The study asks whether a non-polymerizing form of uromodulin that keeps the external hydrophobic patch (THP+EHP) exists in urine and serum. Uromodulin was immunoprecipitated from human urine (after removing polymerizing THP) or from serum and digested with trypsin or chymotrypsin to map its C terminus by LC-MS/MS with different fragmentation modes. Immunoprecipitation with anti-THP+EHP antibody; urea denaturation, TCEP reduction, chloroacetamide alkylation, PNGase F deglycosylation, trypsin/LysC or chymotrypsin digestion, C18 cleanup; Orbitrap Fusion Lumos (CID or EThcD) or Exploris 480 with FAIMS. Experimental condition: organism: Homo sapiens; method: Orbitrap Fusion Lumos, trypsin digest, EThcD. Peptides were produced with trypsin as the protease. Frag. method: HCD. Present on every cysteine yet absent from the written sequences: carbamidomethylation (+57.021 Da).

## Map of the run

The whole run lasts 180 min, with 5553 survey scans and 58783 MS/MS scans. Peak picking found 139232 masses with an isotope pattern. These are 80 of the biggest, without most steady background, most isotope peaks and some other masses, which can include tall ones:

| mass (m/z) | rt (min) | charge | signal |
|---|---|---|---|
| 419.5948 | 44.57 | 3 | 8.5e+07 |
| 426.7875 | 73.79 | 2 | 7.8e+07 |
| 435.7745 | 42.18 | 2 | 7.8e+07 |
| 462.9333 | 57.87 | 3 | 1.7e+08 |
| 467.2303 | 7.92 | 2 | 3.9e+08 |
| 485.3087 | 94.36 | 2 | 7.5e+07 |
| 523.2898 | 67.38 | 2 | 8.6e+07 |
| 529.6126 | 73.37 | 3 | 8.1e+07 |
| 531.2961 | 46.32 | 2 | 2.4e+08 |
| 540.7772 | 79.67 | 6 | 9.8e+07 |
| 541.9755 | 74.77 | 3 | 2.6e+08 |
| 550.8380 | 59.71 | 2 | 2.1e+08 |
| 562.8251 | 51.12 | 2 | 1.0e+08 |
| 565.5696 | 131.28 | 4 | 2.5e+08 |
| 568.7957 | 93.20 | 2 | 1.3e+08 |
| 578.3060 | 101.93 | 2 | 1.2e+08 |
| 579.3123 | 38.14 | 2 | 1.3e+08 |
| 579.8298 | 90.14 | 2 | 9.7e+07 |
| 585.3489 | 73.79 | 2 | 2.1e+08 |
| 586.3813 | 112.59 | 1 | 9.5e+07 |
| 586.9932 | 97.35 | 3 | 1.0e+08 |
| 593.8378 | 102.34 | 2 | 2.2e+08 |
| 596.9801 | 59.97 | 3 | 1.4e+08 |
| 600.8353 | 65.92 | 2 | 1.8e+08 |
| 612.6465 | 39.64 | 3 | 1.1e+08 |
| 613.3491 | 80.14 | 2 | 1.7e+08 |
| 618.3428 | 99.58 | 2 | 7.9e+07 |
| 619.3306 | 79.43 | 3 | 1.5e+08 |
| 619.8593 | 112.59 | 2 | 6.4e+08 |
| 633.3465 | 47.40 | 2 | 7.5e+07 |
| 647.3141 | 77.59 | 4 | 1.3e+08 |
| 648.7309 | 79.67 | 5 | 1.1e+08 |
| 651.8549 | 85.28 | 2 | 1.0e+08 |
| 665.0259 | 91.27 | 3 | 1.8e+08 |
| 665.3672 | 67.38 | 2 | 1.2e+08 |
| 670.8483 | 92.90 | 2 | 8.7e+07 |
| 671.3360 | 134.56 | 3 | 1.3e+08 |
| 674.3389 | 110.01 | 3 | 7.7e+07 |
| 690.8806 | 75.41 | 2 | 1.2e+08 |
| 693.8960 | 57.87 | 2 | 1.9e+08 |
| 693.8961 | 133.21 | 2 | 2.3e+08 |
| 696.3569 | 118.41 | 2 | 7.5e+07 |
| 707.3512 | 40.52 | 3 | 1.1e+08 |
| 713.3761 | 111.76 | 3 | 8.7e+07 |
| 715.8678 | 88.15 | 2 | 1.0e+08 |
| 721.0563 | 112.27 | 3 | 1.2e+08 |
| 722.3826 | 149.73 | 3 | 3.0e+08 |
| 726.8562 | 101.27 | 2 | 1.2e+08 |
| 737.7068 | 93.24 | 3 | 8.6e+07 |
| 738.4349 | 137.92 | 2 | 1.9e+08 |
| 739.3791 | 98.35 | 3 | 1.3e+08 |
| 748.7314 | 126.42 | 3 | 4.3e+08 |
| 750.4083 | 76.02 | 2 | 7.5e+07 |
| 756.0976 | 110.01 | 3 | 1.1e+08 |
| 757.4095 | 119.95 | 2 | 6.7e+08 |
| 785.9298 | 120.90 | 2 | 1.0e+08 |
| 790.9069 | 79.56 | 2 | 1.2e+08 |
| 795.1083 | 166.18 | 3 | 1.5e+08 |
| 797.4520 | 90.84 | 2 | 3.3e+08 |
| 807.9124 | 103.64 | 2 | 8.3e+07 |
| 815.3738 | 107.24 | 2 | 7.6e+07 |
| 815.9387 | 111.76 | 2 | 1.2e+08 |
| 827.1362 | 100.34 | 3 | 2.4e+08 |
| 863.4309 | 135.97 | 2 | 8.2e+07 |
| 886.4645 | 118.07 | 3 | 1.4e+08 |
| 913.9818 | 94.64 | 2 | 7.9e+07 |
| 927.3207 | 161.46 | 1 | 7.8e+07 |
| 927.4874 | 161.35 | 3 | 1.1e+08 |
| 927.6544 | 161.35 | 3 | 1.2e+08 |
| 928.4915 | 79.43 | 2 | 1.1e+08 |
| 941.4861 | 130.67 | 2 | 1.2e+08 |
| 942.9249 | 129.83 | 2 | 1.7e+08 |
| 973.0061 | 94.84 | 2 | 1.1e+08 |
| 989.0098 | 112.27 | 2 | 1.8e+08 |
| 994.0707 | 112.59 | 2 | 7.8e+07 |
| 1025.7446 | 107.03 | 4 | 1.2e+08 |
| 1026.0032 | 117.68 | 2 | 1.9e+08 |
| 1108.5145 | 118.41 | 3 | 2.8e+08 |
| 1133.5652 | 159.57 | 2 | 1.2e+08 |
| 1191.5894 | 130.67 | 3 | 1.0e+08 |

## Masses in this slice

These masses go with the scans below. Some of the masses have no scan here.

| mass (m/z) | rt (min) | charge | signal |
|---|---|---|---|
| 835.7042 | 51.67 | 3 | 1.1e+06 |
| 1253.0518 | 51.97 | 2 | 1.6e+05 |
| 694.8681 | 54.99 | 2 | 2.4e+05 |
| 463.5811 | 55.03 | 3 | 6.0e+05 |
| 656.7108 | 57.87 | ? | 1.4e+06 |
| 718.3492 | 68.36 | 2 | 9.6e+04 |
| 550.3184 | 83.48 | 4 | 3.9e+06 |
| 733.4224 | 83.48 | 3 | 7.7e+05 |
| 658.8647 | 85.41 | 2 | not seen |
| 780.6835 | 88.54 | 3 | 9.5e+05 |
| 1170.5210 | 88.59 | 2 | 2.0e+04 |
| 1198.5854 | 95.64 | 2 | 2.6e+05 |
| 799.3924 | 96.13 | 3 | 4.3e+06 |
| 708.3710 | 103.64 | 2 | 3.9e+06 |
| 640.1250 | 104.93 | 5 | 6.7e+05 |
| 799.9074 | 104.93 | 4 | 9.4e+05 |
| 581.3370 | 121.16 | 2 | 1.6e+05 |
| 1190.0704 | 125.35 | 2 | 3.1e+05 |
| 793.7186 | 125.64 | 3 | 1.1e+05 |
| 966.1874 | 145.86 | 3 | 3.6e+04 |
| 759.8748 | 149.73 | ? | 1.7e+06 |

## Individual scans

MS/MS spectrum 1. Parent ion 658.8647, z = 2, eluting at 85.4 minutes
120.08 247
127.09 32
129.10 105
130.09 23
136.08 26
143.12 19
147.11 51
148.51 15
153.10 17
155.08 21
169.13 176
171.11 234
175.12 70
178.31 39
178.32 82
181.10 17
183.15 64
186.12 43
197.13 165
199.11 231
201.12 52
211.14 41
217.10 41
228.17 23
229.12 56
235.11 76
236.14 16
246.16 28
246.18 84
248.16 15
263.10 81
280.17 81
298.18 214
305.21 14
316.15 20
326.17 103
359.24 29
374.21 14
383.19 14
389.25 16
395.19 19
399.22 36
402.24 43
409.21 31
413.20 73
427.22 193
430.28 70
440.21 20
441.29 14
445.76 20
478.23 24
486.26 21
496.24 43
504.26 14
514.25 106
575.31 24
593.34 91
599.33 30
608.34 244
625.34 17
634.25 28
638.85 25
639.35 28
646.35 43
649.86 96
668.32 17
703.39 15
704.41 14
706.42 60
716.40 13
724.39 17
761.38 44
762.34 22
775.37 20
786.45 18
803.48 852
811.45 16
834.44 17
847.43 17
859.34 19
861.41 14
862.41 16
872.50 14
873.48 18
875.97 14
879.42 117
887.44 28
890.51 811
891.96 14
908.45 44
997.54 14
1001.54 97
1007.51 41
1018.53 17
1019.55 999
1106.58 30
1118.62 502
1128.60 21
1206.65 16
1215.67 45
Peak labels: {"175.12": "y1 +R", "246.16": "y2 +A", "359.24": "y3 +L", "430.28": "y4 +A", "593.34": "y5 +Y", "706.42": "y6 +L", "803.48": "y7 +P", "402.24": "y7 2+", "890.51": "y8 +S", "445.76": "y8 2+", "1019.55": "y9 +E", "1118.62": "y10 +V", "1215.67": "y11 +P", "608.34": "y11 2+", "199.11": "b2 +TP", "298.18": "b3 +V", "427.22": "b4 +E", "514.25": "b5 +S", "724.39": "b7 +PL", "786.45": "y7-NH3", "872.50": "y8-H2O", "873.48": "y8-NH3", "1001.54": "y9-H2O", "599.33": "y11-H2O 2+", "181.10": "b2-H2O", "280.17": "b3-H2O", "409.21": "b4-H2O", "496.24": "b5-H2O", "171.11": "a2", "399.22": "a4", "486.26": "a5", "649.86": "precursor-H2O 2+", "169.13": "int. PV-CO", "183.15": "int. PL-CO", "197.13": "int. PV", "201.12": "int. VE-CO", "211.14": "int. PL", "229.12": "int. VE", "235.11": "int. YA", "316.15": "int. VES", "326.17": "int. PVE", "374.21": "int. PLY", "413.20": "int. PVES", "136.08": "imm(Y)"}
Plausible peptides: {"TPVESPLYALAR": "confident, 99%"}

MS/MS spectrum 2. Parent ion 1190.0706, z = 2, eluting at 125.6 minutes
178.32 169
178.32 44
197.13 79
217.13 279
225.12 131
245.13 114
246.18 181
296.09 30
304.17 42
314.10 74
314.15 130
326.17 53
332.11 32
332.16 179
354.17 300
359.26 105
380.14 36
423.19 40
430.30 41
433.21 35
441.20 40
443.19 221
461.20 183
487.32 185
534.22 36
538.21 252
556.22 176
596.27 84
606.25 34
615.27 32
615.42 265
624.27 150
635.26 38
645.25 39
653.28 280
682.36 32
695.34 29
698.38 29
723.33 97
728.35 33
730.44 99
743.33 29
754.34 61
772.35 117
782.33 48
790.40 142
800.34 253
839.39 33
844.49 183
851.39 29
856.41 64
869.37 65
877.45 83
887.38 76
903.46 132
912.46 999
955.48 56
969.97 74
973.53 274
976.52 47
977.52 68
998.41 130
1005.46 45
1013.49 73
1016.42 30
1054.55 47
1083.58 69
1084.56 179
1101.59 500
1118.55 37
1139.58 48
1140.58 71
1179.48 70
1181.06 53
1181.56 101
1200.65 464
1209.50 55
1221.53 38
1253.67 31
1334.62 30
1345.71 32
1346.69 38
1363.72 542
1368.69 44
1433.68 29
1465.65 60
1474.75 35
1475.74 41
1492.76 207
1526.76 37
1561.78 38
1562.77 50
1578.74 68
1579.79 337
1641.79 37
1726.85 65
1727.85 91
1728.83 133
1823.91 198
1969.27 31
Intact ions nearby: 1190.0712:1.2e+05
Peak labels: {"246.18": "y2 +VK", "359.26": "y3 +I", "430.30": "y4 +A", "487.32": "y5 +G", "615.42": "y6 +K", "730.44": "y7 +D", "844.49": "y8 +N", "973.53": "y9 +E", "1101.59": "y10 +Q", "1200.65": "y11 +V", "1363.72": "y12 +Y", "682.36": "y12 2+", "1492.76": "y13 +E", "1579.79": "y14 +S", "790.40": "y14 2+", "1726.85": "y15 +F", "1823.91": "y16 +P", "912.46": "y16 2+", "969.97": "y17 2+ +D", "1013.49": "y18 2+ +S", "225.12": "b2 +[Gln->pyro-Glu]-QL", "354.17": "b3 +E", "441.20": "b4 +S", "556.22": "b5 +D", "653.28": "b6 +P", "800.34": "b7 +F", "887.38": "b8 +S", "1016.42": "b9 +E", "1179.48": "b10 +Y", "1083.58": "y10-H2O", "1084.56": "y10-NH3", "1345.71": "y12-H2O", "1346.69": "y12-NH3", "1474.75": "y13-H2O", "1475.74": "y13-NH3", "1561.78": "y14-H2O", "1562.77": "y14-NH3", "903.46": "y16-H2O 2+", "423.19": "b4-H2O", "538.21": "b5-H2O", "635.26": "b6-H2O", "782.33": "b7-H2O", "869.37": "b8-H2O", "998.41": "b9-H2O", "197.13": "a2", "326.17": "a3", "772.35": "a7", "1181.06": "precursor-H2O 2+", "1181.56": "precursor-NH3 2+", "217.13": "int. PF-CO", "245.13": "int. PF", "314.10": "int. ESD-H2O", "314.15": "int. PFS-H2O", "332.11": "int. ESD", "332.16": "int. PFS", "380.14": "int. SEY", "461.20": "int. PFSE", "624.27": "int. PFSEY", "723.33": "int. PFSEYV", "1727.85": "y15 isotope"}
Plausible peptides: {"[Gln->pyro-Glu]-QLESDPFSEYVQENDKGAIVK": "confident, 99%"}

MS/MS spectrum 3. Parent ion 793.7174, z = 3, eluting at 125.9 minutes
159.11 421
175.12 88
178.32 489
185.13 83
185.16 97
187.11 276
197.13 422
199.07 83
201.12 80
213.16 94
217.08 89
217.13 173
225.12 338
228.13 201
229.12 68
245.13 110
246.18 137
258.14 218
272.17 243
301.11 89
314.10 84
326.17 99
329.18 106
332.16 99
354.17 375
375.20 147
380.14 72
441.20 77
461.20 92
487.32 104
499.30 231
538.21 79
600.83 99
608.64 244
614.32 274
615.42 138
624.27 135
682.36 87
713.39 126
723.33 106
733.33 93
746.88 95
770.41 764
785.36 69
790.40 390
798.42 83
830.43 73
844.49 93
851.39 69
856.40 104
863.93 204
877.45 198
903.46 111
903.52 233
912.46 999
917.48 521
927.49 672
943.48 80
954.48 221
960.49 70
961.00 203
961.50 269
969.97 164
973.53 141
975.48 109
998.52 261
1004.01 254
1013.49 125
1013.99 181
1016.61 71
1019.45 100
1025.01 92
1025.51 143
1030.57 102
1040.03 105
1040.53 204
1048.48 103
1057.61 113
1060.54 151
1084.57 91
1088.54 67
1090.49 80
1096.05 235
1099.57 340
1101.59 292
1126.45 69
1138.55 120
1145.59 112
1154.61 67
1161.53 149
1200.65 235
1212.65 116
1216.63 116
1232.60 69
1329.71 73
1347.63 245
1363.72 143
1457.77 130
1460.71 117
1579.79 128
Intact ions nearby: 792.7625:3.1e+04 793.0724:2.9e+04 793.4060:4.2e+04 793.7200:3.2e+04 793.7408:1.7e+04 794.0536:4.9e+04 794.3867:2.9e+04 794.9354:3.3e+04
The same neutral mass as scan 2, at another charge and at about the same time. Recurring here: scan 2's y11, y12, y12 2+, y14, y14 2+, y16 2+, y17 2+ and y18 2+.
Peak labels: {"246.18": "y2 +VK", "487.32": "y5 +GAI", "615.42": "y6 +K", "844.49": "y8 +ND", "973.53": "y9 +E", "1101.59": "y10 +Q", "1200.65": "y11 +V", "600.83": "y11 2+", "1363.72": "y12 +Y", "682.36": "y12 2+", "746.88": "y13 2+ +E", "1579.79": "y14 +S", "790.40": "y14 2+", "863.93": "y15 2+ +F", "912.46": "y16 2+ +P", "969.97": "y17 2+ +D", "1013.49": "y18 2+ +S", "225.12": "b2 +[Gln->pyro-Glu]-QL", "354.17": "b3 +E", "441.20": "b4 +S", "1084.57": "y10-NH3", "903.46": "y16-H2O 2+", "538.21": "b5-H2O", "197.13": "a2", "326.17": "a3", "332.16": "int. PFS", "380.14": "int. SEY", "461.20": "int. PFSE", "624.27": "int. PFSEY", "723.33": "int. PFSEYV", "1013.99": "y18 2+ isotope"}
Plausible peptides: {"[Gln->pyro-Glu]-QLESDPFSEYVQENDKGAIVK": "confident, 99%"}

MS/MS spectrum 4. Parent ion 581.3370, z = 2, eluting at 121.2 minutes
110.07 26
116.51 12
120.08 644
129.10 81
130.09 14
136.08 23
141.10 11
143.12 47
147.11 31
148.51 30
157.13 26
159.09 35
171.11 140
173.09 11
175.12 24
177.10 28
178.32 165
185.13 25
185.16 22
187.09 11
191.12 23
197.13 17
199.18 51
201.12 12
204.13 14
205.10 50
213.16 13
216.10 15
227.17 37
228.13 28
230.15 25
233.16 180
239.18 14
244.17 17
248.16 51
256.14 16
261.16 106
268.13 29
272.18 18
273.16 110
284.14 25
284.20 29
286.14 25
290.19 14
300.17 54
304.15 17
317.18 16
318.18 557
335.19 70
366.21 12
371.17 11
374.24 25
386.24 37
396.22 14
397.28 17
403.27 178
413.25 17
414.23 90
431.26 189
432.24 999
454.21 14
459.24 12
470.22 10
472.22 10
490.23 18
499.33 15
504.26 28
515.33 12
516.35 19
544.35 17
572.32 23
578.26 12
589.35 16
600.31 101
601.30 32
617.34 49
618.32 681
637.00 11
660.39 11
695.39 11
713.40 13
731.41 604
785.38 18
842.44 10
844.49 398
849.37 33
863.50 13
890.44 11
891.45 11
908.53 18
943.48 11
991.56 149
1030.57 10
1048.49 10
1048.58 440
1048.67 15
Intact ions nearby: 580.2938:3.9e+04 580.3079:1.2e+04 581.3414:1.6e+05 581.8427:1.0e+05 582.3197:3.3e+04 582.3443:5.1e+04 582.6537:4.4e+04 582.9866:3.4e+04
Peak labels: {"147.11": "y1 +K", "248.16": "y2 +T", "335.19": "y3 +S", "432.24": "y4 +P", "618.32": "y5 +W", "731.41": "y6 +I", "366.21": "y6 2+", "844.49": "y7 +L", "991.56": "y8 +F", "1048.58": "y9 +G", "171.11": "b2 +IG", "318.18": "b3 +F", "431.26": "b4 +L", "544.35": "b5 +I", "129.10": "y1-H2O", "130.09": "y1-NH3", "230.15": "y2-H2O", "317.18": "y3-H2O", "414.23": "y4-H2O", "600.31": "y5-H2O", "601.30": "y5-NH3", "713.40": "y6-H2O", "1030.57": "y9-H2O", "300.17": "b3-H2O", "413.25": "b4-H2O", "143.12": "a2", "290.19": "a3", "403.27": "a4", "516.35": "a5", "177.10": "int. GF-CO", "199.18": "int. LI-CO", "205.10": "int. GF", "227.17": "int. LI", "233.16": "int. FL-CO", "256.14": "int. WP-CO", "261.16": "int. FL", "268.13": "int. PST-H2O", "284.14": "int. WP", "286.14": "int. PST", "371.17": "int. WPS", "374.24": "int. FLI", "472.22": "int. WPST", "120.08": "imm(F)", "159.09": "imm(W)"}
Plausible peptides: {"IGFLIWPSTK": "confident, 99%"}

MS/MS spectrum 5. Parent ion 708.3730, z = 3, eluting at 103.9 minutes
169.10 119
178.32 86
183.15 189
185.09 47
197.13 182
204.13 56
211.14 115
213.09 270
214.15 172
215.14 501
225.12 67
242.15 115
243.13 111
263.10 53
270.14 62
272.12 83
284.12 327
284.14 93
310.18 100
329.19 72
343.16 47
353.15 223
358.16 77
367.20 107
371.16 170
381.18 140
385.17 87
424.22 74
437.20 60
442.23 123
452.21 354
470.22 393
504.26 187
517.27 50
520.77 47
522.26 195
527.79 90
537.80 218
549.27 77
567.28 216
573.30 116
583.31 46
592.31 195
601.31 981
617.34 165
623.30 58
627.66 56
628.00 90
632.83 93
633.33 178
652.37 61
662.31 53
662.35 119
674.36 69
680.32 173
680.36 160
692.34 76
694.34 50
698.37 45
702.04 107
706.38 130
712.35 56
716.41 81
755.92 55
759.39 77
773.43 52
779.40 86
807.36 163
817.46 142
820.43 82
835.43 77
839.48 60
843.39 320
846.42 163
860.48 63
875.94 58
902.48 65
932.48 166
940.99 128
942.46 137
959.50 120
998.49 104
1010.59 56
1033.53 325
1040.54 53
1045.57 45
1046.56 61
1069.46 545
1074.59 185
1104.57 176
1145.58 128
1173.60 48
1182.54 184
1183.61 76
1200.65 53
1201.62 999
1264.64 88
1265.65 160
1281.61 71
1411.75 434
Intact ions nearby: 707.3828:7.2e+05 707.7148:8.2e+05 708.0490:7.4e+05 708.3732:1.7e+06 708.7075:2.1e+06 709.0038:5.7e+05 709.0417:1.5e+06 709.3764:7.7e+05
Peak labels: {"204.13": "y2 +GK", "367.20": "y3 +Y", "504.26": "y4 +H", "617.34": "y5 +I", "716.41": "y6 +V", "817.46": "y7 +T", "932.48": "y8 +D", "1033.53": "y9 +T", "517.27": "y9 2+", "1104.57": "y10 +A", "1201.62": "y11 +P", "601.31": "y11 2+", "1411.75": "y13 +PI", "706.38": "y13 2+", "755.92": "y14 2+ +V", "940.99": "y18 2+", "627.66": "y18 3+", "243.13": "b2 +EL", "712.35": "b7", "1183.61": "y11-H2O", "592.31": "y11-H2O 2+", "225.12": "b2-H2O", "437.20": "b4-H2O", "694.34": "b7-H2O", "215.14": "a2", "270.14": "int. PAT", "284.12": "int. PDA", "371.16": "int. PDAS", "385.17": "int. PATD", "470.22": "int. PDASV", "567.28": "int. PDASVP", "628.00": "y18 3+ isotope"}
Plausible peptides: {"ELPDASVPIPATDTVIHYGK": "confident, 99%"}
Apparently also in the isolation window: LEDVLSGAVNWGR (2+, m/z 708.37): b3 358.16, y7 759.39, y8 846.42, y9 959.50, y11 1173.60

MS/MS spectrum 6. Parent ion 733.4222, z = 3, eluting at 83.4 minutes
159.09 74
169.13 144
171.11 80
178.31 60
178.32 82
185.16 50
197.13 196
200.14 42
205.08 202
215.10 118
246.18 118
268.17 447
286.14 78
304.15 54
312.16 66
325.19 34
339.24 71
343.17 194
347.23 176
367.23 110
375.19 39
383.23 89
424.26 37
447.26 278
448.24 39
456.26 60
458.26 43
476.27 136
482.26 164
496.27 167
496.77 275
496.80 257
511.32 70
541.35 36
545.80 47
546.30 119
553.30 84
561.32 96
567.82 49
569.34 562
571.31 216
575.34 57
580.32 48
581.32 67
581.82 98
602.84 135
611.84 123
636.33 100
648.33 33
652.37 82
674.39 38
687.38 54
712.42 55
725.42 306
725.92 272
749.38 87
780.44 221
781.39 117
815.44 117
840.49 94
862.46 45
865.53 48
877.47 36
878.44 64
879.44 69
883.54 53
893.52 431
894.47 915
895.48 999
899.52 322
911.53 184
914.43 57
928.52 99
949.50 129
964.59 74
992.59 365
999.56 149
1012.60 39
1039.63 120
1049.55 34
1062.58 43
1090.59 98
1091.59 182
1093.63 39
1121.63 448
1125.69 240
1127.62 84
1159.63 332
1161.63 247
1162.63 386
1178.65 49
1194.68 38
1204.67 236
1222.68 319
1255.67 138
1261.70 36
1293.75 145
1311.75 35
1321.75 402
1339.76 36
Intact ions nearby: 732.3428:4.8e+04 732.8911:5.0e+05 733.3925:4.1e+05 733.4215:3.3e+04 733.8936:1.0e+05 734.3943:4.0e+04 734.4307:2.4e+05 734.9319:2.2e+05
Peak labels: {"648.33": "y6", "749.38": "y7 +T", "862.46": "y8 +I", "949.50": "y9 +S", "1062.58": "y10 +L", "1159.63": "y11 +P", "580.32": "y11 2+", "840.49": "b7", "911.53": "b8 +A", "1039.63": "b9 +K", "571.31": "y11-H2O 2+", "893.52": "b8-H2O", "447.26": "b8-H2O 2+", "883.54": "a8"}
Plausible peptides: {"VRIETLQAKPLSITSELSGR": "probable, 90%"}

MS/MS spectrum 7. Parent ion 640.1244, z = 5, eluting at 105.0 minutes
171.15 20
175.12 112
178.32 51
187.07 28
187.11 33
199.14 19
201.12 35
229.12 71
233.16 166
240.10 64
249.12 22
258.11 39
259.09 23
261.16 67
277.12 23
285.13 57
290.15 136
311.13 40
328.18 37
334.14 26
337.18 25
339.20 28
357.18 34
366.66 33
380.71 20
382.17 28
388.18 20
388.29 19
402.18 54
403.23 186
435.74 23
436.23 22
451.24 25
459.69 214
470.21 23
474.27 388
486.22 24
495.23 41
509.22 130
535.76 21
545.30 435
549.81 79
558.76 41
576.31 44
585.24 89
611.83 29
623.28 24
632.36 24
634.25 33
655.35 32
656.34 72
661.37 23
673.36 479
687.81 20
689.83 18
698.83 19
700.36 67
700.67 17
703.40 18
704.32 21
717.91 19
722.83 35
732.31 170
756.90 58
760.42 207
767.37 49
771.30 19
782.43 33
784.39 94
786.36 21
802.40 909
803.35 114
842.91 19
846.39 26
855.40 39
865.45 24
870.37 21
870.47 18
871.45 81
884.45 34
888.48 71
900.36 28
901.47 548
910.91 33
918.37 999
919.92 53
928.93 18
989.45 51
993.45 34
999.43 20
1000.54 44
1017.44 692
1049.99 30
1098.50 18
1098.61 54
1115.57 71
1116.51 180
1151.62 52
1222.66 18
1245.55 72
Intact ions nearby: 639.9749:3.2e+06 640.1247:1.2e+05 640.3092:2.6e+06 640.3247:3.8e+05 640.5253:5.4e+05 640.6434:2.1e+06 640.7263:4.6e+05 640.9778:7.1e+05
Peak labels: {"388.29": "y3 +LKK", "632.36": "y5 +ED", "703.40": "y6 +A", "760.42": "y7 +G", "380.71": "y7 2+", "888.48": "y8 +Q", "1098.61": "y10 +PL", "549.81": "y10 2+", "700.36": "y13 2+ +GDE", "756.90": "y14 2+ +L", "661.37": "y18 3+", "261.16": "b2 +LF", "786.36": "b13 2+", "842.91": "b14 2+ +L", "1049.99": "b18 2+", "870.47": "y8-H2O", "871.45": "y8-NH3", "435.74": "y8-H2O 2+", "436.23": "y8-NH3 2+", "233.16": "a2"}
Plausible peptides: {"LFEEEEVSHDKDLLLGDEPLQGAEDLKK": "probable, 90%"}

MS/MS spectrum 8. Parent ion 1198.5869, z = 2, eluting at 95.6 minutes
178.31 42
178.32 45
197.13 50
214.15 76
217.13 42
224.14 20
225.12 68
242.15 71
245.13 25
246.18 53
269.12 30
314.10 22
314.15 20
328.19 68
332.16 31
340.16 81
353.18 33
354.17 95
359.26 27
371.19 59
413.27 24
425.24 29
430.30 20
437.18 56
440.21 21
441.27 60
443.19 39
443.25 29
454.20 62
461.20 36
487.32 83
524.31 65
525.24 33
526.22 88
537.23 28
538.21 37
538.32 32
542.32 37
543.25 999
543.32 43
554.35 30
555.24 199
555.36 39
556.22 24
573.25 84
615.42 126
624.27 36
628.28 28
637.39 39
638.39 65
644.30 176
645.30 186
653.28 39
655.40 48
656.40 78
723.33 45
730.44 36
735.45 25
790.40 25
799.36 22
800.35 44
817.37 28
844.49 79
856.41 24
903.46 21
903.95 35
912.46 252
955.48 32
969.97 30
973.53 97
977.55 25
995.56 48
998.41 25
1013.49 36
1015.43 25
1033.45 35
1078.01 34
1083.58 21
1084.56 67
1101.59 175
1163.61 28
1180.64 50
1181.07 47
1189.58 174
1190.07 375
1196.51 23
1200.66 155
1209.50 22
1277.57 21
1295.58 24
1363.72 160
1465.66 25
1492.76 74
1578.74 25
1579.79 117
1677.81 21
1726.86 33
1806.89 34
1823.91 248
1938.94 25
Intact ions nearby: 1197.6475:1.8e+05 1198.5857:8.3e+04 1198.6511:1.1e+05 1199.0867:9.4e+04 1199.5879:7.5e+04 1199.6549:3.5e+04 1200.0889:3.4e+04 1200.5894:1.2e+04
Relative to scan 3, the neutral mass is about 17.03 Da heavier. Recurring here: scan 3's y10, y11, y12, y14, y14 2+, y16 2+, y17 2+ and y18 2+. Moved by the same mass: that scan's b2 to 242.15, b3 to 371.19.
Peak labels: {"246.18": "y2 +VK", "359.26": "y3 +I", "430.30": "y4 +A", "487.32": "y5 +G", "615.42": "y6 +K", "730.44": "y7 +D", "844.49": "y8 +N", "973.53": "y9 +E", "1101.59": "y10 +Q", "1200.66": "y11 +V", "1363.72": "y12 +Y", "1492.76": "y13 +E", "1579.79": "y14 +S", "790.40": "y14 2+", "1726.86": "y15 +F", "1823.91": "y16 +P", "912.46": "y16 2+", "1938.94": "y17 +D", "969.97": "y17 2+", "1013.49": "y18 2+ +S", "1078.01": "y19 2+ +E", "242.15": "b2 +QL", "371.19": "b3 +E", "573.25": "b5 +SD", "817.37": "b7 +PF", "1033.45": "b9 +SE", "1196.51": "b10 +Y", "1295.58": "b11 +V", "413.27": "y4-NH3", "1083.58": "y10-H2O", "1084.56": "y10-NH3", "1806.89": "y16-NH3", "903.46": "y16-H2O 2+", "903.95": "y16-NH3 2+", "224.14": "b2-H2O", "225.12": "b2-NH3", "353.18": "b3-H2O", "354.17": "b3-NH3", "440.21": "b4-H2O", "555.24": "b5-H2O", "556.22": "b5-NH3", "653.28": "b6-NH3", "799.36": "b7-H2O", "800.35": "b7-NH3", "1015.43": "b9-H2O", "1277.57": "b11-H2O", "214.15": "a2", "1189.58": "precursor-H2O 2+", "1190.07": "precursor-NH3 2+", "217.13": "int. PF-CO", "245.13": "int. PF", "314.15": "int. PFS-H2O", "332.16": "int. PFS", "461.20": "int. PFSE", "624.27": "int. PFSEY", "723.33": "int. PFSEYV"}
Plausible peptides: {"QLESDPFSEYVQENDKGAIVK": "confident, 99%"}

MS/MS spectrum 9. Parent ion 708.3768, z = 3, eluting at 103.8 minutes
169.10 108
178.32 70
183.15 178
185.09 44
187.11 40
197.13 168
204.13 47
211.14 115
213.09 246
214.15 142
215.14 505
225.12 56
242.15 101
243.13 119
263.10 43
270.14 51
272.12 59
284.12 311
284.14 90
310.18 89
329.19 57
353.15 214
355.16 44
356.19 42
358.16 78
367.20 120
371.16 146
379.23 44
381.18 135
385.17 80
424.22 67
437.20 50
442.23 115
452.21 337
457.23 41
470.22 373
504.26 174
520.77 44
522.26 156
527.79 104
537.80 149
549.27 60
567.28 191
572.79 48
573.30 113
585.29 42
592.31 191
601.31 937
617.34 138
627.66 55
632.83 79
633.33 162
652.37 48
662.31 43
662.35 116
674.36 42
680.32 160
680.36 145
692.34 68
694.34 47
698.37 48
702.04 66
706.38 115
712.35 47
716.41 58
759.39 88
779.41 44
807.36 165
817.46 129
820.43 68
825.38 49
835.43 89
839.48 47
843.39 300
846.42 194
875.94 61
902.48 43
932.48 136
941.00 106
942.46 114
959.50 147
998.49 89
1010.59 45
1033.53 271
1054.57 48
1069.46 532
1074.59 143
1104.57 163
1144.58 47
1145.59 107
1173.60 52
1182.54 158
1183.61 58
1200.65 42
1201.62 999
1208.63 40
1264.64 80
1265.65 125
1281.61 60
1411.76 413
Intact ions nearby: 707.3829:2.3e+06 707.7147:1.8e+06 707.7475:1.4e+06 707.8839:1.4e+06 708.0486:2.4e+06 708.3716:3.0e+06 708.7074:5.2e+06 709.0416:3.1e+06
Same precursor as scan 5 and at about the same time. Recurring here: scan 5's y9, y10, y11, y11 2+, y13, y13 2+, y18 2+ and y18 3+.
Peak labels: {"204.13": "y2 +GK", "367.20": "y3 +Y", "504.26": "y4 +H", "617.34": "y5 +I", "716.41": "y6 +V", "817.46": "y7 +T", "932.48": "y8 +D", "1033.53": "y9 +T", "1104.57": "y10 +A", "1201.62": "y11 +P", "601.31": "y11 2+", "1411.76": "y13 +PI", "706.38": "y13 2+", "941.00": "y18 2+", "627.66": "y18 3+", "243.13": "b2 +EL", "712.35": "b7", "187.11": "y2-NH3", "1183.61": "y11-H2O", "592.31": "y11-H2O 2+", "225.12": "b2-H2O", "437.20": "b4-H2O", "694.34": "b7-H2O", "215.14": "a2", "270.14": "int. PAT", "284.12": "int. PDA", "371.16": "int. PDAS", "379.23": "int. PIPA", "385.17": "int. PATD", "470.22": "int. PDASV", "567.28": "int. PDASVP", "585.29": "int. PATDTV"}
Plausible peptides: {"ELPDASVPIPATDTVIHYGK": "probable, 90%"}
Apparently also in the isolation window: LEDVLSGAVNWGR (2+, m/z 708.37): b3 358.16, b4 457.23, y7 759.39, y8 846.42, y9 959.50, y11 1173.60

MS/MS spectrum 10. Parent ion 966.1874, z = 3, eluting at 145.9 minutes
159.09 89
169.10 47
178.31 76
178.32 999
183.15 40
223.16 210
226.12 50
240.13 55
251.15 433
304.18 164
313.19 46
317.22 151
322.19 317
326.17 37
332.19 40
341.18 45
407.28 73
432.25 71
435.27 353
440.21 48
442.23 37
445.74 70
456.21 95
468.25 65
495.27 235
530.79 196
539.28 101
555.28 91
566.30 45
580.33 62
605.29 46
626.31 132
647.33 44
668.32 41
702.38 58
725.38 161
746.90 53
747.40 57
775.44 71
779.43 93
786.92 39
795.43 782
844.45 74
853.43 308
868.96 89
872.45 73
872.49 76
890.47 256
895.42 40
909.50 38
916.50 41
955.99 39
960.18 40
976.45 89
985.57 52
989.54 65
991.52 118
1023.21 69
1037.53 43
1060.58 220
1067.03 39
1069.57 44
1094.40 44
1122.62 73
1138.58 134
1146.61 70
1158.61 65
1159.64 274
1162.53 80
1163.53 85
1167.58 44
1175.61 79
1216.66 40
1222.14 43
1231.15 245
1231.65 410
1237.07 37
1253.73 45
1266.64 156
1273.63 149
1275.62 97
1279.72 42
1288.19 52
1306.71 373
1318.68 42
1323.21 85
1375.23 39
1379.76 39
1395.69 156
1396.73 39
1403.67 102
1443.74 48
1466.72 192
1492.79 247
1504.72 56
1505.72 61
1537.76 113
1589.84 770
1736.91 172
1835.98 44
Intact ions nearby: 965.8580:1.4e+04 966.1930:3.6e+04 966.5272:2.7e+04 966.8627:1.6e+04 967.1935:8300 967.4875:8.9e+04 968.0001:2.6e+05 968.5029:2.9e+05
Peak labels: none made
Plausible peptides: no confident match

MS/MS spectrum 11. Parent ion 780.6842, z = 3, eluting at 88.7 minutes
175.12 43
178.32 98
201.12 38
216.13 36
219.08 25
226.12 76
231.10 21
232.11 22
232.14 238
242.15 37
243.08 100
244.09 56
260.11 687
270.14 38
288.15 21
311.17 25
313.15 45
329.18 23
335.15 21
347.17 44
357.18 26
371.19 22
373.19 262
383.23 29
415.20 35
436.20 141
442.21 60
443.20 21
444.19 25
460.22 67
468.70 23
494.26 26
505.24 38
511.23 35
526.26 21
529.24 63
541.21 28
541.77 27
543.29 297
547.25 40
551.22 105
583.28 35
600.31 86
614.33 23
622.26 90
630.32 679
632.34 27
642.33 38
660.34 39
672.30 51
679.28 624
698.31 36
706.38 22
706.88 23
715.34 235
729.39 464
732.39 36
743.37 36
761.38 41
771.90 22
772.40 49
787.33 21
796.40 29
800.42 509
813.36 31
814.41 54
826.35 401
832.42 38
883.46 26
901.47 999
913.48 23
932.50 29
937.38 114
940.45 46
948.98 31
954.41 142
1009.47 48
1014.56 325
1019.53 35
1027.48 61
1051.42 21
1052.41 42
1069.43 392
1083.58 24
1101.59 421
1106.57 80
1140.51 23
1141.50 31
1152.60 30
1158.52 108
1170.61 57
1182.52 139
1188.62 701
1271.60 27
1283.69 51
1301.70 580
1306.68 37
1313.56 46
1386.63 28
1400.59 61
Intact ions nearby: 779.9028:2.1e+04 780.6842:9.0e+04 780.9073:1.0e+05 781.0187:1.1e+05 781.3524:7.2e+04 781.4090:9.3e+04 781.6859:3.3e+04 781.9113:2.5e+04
Peak labels: {"175.12": "y1 +R", "335.15": "y2 +C", "436.20": "y3 +T", "551.22": "y4 +D", "622.26": "y5 +A", "679.28": "y6 +G", "826.35": "y7 +F", "954.41": "y8 +Q", "1069.43": "y9 +D", "1182.52": "y10 +I", "1313.56": "y11 +M", "1400.59": "y12 +S", "813.36": "y14 2+ +PQ", "216.13": "b2 +SK", "600.31": "b6", "715.34": "b7 +D", "940.45": "b9 +PQ", "1027.48": "b10 +S", "1158.52": "b11 +M", "1271.60": "b12 +I", "1386.63": "b13 +D", "937.38": "y8-NH3", "468.70": "y8-H2O 2+", "1051.42": "y9-H2O", "1052.41": "y9-NH3", "313.15": "b3-NH3", "583.28": "b6-NH3", "698.31": "b7-NH3", "1009.47": "b10-H2O", "505.24": "b10-H2O 2+", "1140.51": "b11-H2O", "1141.50": "b11-NH3", "244.09": "int. GAD", "357.18": "int. IDQ", "444.19": "int. PQSM", "672.30": "int. PQSMID"}
Plausible peptides: {"SKNNGVDPQSMIDQFGADTCR": "confident, 98%"}
Apparently also in the isolation window: MQLSSLTAVSPVDGR (2+, m/z 780.91): y2 232.14, b2 260.11, y3 347.17, b3 373.19, b4 460.22, y5 543.29, b5 547.25, y6 630.32, b6 660.34, y7 729.39, b7 761.38, y8 800.42, b8 832.42, y9 901.47, y10 1014.56, y11 1101.59, y12 1188.62, y13 1301.70

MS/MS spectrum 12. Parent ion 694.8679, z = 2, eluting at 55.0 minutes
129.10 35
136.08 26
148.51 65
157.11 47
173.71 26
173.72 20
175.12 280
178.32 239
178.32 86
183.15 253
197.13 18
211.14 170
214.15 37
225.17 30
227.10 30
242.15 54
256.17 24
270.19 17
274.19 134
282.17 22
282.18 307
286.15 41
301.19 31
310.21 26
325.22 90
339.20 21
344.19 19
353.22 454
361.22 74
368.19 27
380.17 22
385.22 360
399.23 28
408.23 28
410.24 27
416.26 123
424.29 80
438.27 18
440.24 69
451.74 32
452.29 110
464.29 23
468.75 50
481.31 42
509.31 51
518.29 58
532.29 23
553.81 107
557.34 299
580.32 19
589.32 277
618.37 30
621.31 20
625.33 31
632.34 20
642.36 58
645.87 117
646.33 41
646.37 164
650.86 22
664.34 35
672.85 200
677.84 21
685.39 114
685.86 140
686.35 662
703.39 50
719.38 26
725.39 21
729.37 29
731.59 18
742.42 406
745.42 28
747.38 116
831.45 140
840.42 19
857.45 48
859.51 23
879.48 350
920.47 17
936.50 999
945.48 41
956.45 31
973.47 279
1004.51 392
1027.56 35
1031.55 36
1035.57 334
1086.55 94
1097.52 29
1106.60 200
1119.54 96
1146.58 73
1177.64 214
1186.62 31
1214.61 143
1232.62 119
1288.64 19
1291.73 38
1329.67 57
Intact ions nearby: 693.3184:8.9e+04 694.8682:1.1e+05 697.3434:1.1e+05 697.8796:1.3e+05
Peak labels: {"175.12": "y1 +R", "416.26": "y3 +LQ", "642.36": "y5 +PE", "857.45": "y7 +NT", "1004.51": "y8 +F", "1119.54": "y9 +D", "1232.62": "y10 +I", "270.19": "b2 +RI", "385.22": "b3 +D", "532.29": "b4 +F", "646.33": "b5 +N", "747.38": "b6 +T", "973.47": "b8 +PE", "1086.55": "b9 +L", "1214.61": "b10 +Q", "157.11": "y1-H2O", "286.15": "y2-NH3", "399.23": "y3-NH3", "625.33": "y5-NH3", "725.39": "y6-H2O", "840.42": "y7-NH3", "368.19": "b3-NH3", "729.37": "b6-H2O", "956.45": "b8-NH3", "719.38": "a6", "945.48": "a8", "1186.62": "a10", "685.86": "precursor-H2O 2+", "686.35": "precursor-NH3 2+"}
Plausible peptides: {"RIDFNTPELQR": "confident, 99%"}

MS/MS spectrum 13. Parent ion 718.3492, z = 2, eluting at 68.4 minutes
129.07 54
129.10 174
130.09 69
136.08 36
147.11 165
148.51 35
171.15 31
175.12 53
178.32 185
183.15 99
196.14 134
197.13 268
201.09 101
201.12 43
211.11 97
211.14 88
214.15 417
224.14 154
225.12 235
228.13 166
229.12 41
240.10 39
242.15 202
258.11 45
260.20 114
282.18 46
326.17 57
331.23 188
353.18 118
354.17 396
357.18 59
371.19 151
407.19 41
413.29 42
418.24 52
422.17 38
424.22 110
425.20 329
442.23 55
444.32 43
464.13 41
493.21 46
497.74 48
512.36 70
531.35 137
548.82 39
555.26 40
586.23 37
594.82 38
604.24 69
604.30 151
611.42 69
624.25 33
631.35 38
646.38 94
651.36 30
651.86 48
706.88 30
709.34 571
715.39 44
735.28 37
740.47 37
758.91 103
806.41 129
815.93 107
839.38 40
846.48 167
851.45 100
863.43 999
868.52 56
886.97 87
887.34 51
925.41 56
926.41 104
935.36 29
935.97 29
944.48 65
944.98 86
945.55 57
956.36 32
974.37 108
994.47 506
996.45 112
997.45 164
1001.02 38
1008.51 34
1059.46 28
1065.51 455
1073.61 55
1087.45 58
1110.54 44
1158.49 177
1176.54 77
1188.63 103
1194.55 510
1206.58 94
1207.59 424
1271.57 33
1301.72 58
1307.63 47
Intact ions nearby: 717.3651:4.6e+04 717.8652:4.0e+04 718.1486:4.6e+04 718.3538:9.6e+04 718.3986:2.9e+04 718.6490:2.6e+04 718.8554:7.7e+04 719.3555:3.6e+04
Peak labels: {"147.11": "y1 +K", "260.20": "y2 +I", "331.23": "y3 +A", "444.32": "y4 +I", "531.35": "y5 +S", "646.38": "y6 +D", "806.41": "y7 +C", "863.43": "y8 +G", "994.47": "y9 +M", "497.74": "y9 2+", "1065.51": "y10 +A", "1194.55": "y11 +E", "1307.63": "y12 +L", "242.15": "b2 +QL", "371.19": "b3 +E", "442.23": "b4 +A", "129.10": "y1-H2O", "130.09": "y1-NH3", "1176.54": "y11-H2O", "224.14": "b2-H2O", "225.12": "b2-NH3", "353.18": "b3-H2O", "354.17": "b3-NH3", "424.22": "b4-H2O", "425.20": "b4-NH3", "555.26": "b5-H2O", "887.34": "b8-H2O", "974.37": "b9-H2O", "1087.45": "b10-H2O", "1158.49": "b11-H2O", "1271.57": "b12-H2O", "214.15": "a2", "709.34": "precursor-H2O 2+", "201.09": "int. EA", "201.12": "int. SI", "464.13": "int. MGCD"}
Plausible peptides: {"QLEAMGCDSIAIK": "confident, 99%"}

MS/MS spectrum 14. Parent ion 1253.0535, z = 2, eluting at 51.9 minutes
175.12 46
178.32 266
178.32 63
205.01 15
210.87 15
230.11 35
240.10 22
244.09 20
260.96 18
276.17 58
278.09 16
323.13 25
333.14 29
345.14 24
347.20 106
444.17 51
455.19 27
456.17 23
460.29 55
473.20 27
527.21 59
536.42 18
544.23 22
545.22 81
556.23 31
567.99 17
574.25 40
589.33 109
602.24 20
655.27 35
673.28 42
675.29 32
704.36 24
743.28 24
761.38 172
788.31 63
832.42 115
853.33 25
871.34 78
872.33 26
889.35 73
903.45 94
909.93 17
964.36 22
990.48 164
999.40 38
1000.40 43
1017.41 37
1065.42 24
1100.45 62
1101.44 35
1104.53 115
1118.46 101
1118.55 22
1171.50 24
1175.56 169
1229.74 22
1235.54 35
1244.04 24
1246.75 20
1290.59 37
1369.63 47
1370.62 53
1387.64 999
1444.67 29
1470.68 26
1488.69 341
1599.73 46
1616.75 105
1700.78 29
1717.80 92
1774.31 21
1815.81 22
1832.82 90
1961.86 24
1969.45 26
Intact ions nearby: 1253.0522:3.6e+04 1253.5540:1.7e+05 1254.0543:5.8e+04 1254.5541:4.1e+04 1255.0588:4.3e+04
Peak labels: {"175.12": "y1 +R", "276.17": "y2 +T", "347.20": "y3 +A", "460.29": "y4 +L", "589.33": "y5 +E", "704.36": "y6 +D", "761.38": "y7 +G", "832.42": "y8 +A", "903.45": "y9 +A", "990.48": "y10 +S", "1104.53": "y11 +N", "1175.56": "y12 +A", "1290.59": "y13 +D", "1387.64": "y14 +P", "1488.69": "y15 +T", "1616.75": "y16 +Q", "1717.80": "y17 +T", "1832.82": "y18 +D", "444.17": "b4", "545.22": "b5 +T", "673.28": "b6 +Q", "788.31": "b7 +D", "889.35": "b8 +T", "1017.41": "b9 +Q", "1118.46": "b10 +T", "1369.63": "y14-H2O", "1370.62": "y14-NH3", "1470.68": "y15-H2O", "1599.73": "y16-NH3", "1700.78": "y17-NH3", "1815.81": "y18-NH3", "527.21": "b5-H2O", "655.27": "b6-H2O", "871.34": "b8-H2O", "999.40": "b9-H2O", "1100.45": "b10-H2O", "1101.44": "b10-NH3", "1244.04": "precursor-H2O 2+", "230.11": "int. QT", "244.09": "int. QD", "345.14": "int. TQD", "473.20": "int. QTQD", "556.23": "int. PDANSA", "1000.40": "b9-H2O isotope"}
Plausible peptides: {"ADEQTQDTQTPDANSAAGDELATR": "confident, 99%"}

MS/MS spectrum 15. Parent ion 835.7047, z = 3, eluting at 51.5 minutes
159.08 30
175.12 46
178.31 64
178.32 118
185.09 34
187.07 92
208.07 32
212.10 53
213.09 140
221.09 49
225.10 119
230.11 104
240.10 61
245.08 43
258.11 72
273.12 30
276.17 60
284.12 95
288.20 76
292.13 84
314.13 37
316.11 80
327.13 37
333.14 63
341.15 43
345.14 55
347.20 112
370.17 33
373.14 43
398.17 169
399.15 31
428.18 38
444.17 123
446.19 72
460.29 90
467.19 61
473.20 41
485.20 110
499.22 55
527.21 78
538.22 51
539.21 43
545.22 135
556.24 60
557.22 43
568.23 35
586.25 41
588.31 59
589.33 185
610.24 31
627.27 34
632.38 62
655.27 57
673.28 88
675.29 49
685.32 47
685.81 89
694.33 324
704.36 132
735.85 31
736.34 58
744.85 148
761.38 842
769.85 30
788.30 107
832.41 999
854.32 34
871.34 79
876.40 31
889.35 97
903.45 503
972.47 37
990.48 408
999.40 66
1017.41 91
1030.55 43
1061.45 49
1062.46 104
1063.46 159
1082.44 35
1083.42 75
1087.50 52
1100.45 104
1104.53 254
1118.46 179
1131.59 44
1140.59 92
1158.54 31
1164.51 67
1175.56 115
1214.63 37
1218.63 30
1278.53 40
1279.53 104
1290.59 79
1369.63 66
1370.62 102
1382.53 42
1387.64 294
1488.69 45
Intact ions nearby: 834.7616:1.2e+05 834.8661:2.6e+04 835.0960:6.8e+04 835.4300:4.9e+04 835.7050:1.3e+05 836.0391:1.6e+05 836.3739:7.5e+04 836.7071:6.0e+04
The same neutral mass as scan 14, in a different charge state and at about the same time. Shared peaks include scan 14's y8, y9, y10, y11, y12, y13, y14 and y15.
Peak labels: {"175.12": "y1 +R", "276.17": "y2 +T", "347.20": "y3 +A", "460.29": "y4 +L", "589.33": "y5 +E", "704.36": "y6 +D", "761.38": "y7 +G", "832.41": "y8 +A", "903.45": "y9 +A", "990.48": "y10 +S", "1104.53": "y11 +N", "1175.56": "y12 +A", "1290.59": "y13 +D", "1387.64": "y14 +P", "694.33": "y14 2+", "1488.69": "y15 +T", "744.85": "y15 2+", "187.07": "b2 +AD", "316.11": "b3 +E", "444.17": "b4 +Q", "545.22": "b5 +T", "673.28": "b6 +Q", "788.30": "b7 +D", "889.35": "b8 +T", "1017.41": "b9 +Q", "1118.46": "b10 +T", "972.47": "y10-H2O", "1087.50": "y11-NH3", "1158.54": "y12-NH3", "1369.63": "y14-H2O", "1370.62": "y14-NH3", "685.32": "y14-H2O 2+", "685.81": "y14-NH3 2+", "735.85": "y15-H2O 2+", "736.34": "y15-NH3 2+", "527.21": "b5-H2O", "655.27": "b6-H2O", "871.34": "b8-H2O", "999.40": "b9-H2O", "1100.45": "b10-H2O", "159.08": "a2", "185.09": "int. PD-CO", "212.10": "int. QT-H2O", "213.09": "int. PD", "230.11": "int. QT", "240.10": "int. EQ-H2O", "245.08": "int. DE", "258.11": "int. EQ", "273.12": "int. ANS", "284.12": "int. PDA", "314.13": "int. TPD", "327.13": "int. TQD-H2O", "345.14": "int. TQD", "373.14": "int. DEQ", "398.17": "int. PDAN", "446.19": "int. TQDT", "473.20": "int. QTQD", "485.20": "int. PDANS", "556.24": "int. PDANSA"}
Plausible peptides: {"ADEQTQDTQTPDANSAAGDELATR": "confident, 99%"}

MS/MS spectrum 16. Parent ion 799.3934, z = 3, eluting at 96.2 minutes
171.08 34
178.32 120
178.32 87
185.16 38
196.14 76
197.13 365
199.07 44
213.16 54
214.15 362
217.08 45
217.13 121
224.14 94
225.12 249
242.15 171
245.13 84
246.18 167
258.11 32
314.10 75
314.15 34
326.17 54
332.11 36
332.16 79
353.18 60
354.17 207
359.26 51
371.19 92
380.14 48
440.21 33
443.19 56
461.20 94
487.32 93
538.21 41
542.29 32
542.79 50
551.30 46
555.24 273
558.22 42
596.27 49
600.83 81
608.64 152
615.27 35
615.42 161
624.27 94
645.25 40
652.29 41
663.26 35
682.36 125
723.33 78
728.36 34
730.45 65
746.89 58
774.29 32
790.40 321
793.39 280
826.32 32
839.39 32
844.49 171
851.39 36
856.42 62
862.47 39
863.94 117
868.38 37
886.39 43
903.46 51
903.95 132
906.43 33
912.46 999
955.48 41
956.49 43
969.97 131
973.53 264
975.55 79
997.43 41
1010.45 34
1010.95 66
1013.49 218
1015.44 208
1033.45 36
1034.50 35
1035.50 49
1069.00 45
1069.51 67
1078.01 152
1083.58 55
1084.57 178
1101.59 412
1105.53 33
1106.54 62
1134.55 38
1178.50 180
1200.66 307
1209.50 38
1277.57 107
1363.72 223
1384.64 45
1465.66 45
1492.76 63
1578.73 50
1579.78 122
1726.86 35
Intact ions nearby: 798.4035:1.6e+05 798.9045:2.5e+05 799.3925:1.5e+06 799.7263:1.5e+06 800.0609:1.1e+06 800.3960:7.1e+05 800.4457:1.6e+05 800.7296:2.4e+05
The same neutral mass as scan 8, at another charge. Recurring here: that scan's y13, y14, y14 2+, y15, y16 2+, y17 2+, y18 2+ and y19 2+.
Peak labels: {"246.18": "y2 +VK", "359.26": "y3 +I", "487.32": "y5 +GA", "615.42": "y6 +K", "730.45": "y7 +D", "844.49": "y8 +N", "973.53": "y9 +E", "1101.59": "y10 +Q", "551.30": "y10 2+", "1200.66": "y11 +V", "600.83": "y11 2+", "1363.72": "y12 +Y", "682.36": "y12 2+", "1492.76": "y13 +E", "746.89": "y13 2+", "1579.78": "y14 +S", "790.40": "y14 2+", "1726.86": "y15 +F", "863.94": "y15 2+", "912.46": "y16 2+ +P", "969.97": "y17 2+ +D", "1013.49": "y18 2+ +S", "1078.01": "y19 2+ +E", "1134.55": "y20 2+ +L", "242.15": "b2 +QL", "371.19": "b3 +E", "1033.45": "b9", "1083.58": "y10-H2O", "1084.57": "y10-NH3", "542.29": "y10-H2O 2+", "542.79": "y10-NH3 2+", "903.46": "y16-H2O 2+", "903.95": "y16-NH3 2+", "1069.00": "y19-H2O 2+", "1069.51": "y19-NH3 2+", "224.14": "b2-H2O", "225.12": "b2-NH3", "353.18": "b3-H2O", "354.17": "b3-NH3", "440.21": "b4-H2O", "555.24": "b5-H2O", "652.29": "b6-H2O", "886.39": "b8-H2O", "1015.44": "b9-H2O", "1178.50": "b10-H2O", "1277.57": "b11-H2O", "1010.45": "b18-H2O 2+", "1010.95": "b18-NH3 2+", "214.15": "a2", "793.39": "precursor-H2O 3+", "185.16": "int. IV-CO", "199.07": "int. ES-H2O", "213.16": "int. IV", "217.08": "int. ES", "217.13": "int. PF-CO", "245.13": "int. PF", "258.11": "int. QE", "314.10": "int. ESD-H2O", "314.15": "int. PFS-H2O", "332.11": "int. ESD", "332.16": "int. PFS", "380.14": "int. SEY", "461.20": "int. PFSE", "624.27": "int. PFSEY", "723.33": "int. PFSEYV"}
Plausible peptides: {"QLESDPFSEYVQENDKGAIVK": "confident, 99%"}

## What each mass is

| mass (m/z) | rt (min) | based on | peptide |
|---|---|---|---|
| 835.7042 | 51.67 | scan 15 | ADEQTQDTQTPDANSAAGDELATR |
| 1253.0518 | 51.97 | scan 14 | ADEQTQDTQTPDANSAAGDELATR |
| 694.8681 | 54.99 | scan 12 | RIDFNTPELQR |
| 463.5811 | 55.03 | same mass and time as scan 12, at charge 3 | RIDFNTPELQR |
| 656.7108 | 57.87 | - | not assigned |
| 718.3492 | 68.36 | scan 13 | QLEAMGCDSIAIK |
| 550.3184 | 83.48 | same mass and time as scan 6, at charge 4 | VRIETLQAKPLSITSELSGR |
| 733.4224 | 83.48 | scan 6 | VRIETLQAKPLSITSELSGR |
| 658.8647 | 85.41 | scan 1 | TPVESPLYALAR |
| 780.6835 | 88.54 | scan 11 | SKNNGVDPQSMIDQFGADTCR |
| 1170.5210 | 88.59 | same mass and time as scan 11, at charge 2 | SKNNGVDPQSMIDQFGADTCR |
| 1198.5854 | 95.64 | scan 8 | QLESDPFSEYVQENDKGAIVK |
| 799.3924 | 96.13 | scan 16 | QLESDPFSEYVQENDKGAIVK |
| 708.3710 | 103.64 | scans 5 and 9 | ELPDASVPIPATDTVIHYGK |
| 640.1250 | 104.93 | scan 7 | LFEEEEVSHDKDLLLGDEPLQGAEDLKK |
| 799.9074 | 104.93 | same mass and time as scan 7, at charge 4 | LFEEEEVSHDKDLLLGDEPLQGAEDLKK |
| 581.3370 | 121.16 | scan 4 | IGFLIWPSTK |
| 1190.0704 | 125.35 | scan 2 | [Gln->pyro-Glu]-QLESDPFSEYVQENDKGAIVK |
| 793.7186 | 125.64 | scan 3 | [Gln->pyro-Glu]-QLESDPFSEYVQENDKGAIVK |
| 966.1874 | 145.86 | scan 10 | not assigned |
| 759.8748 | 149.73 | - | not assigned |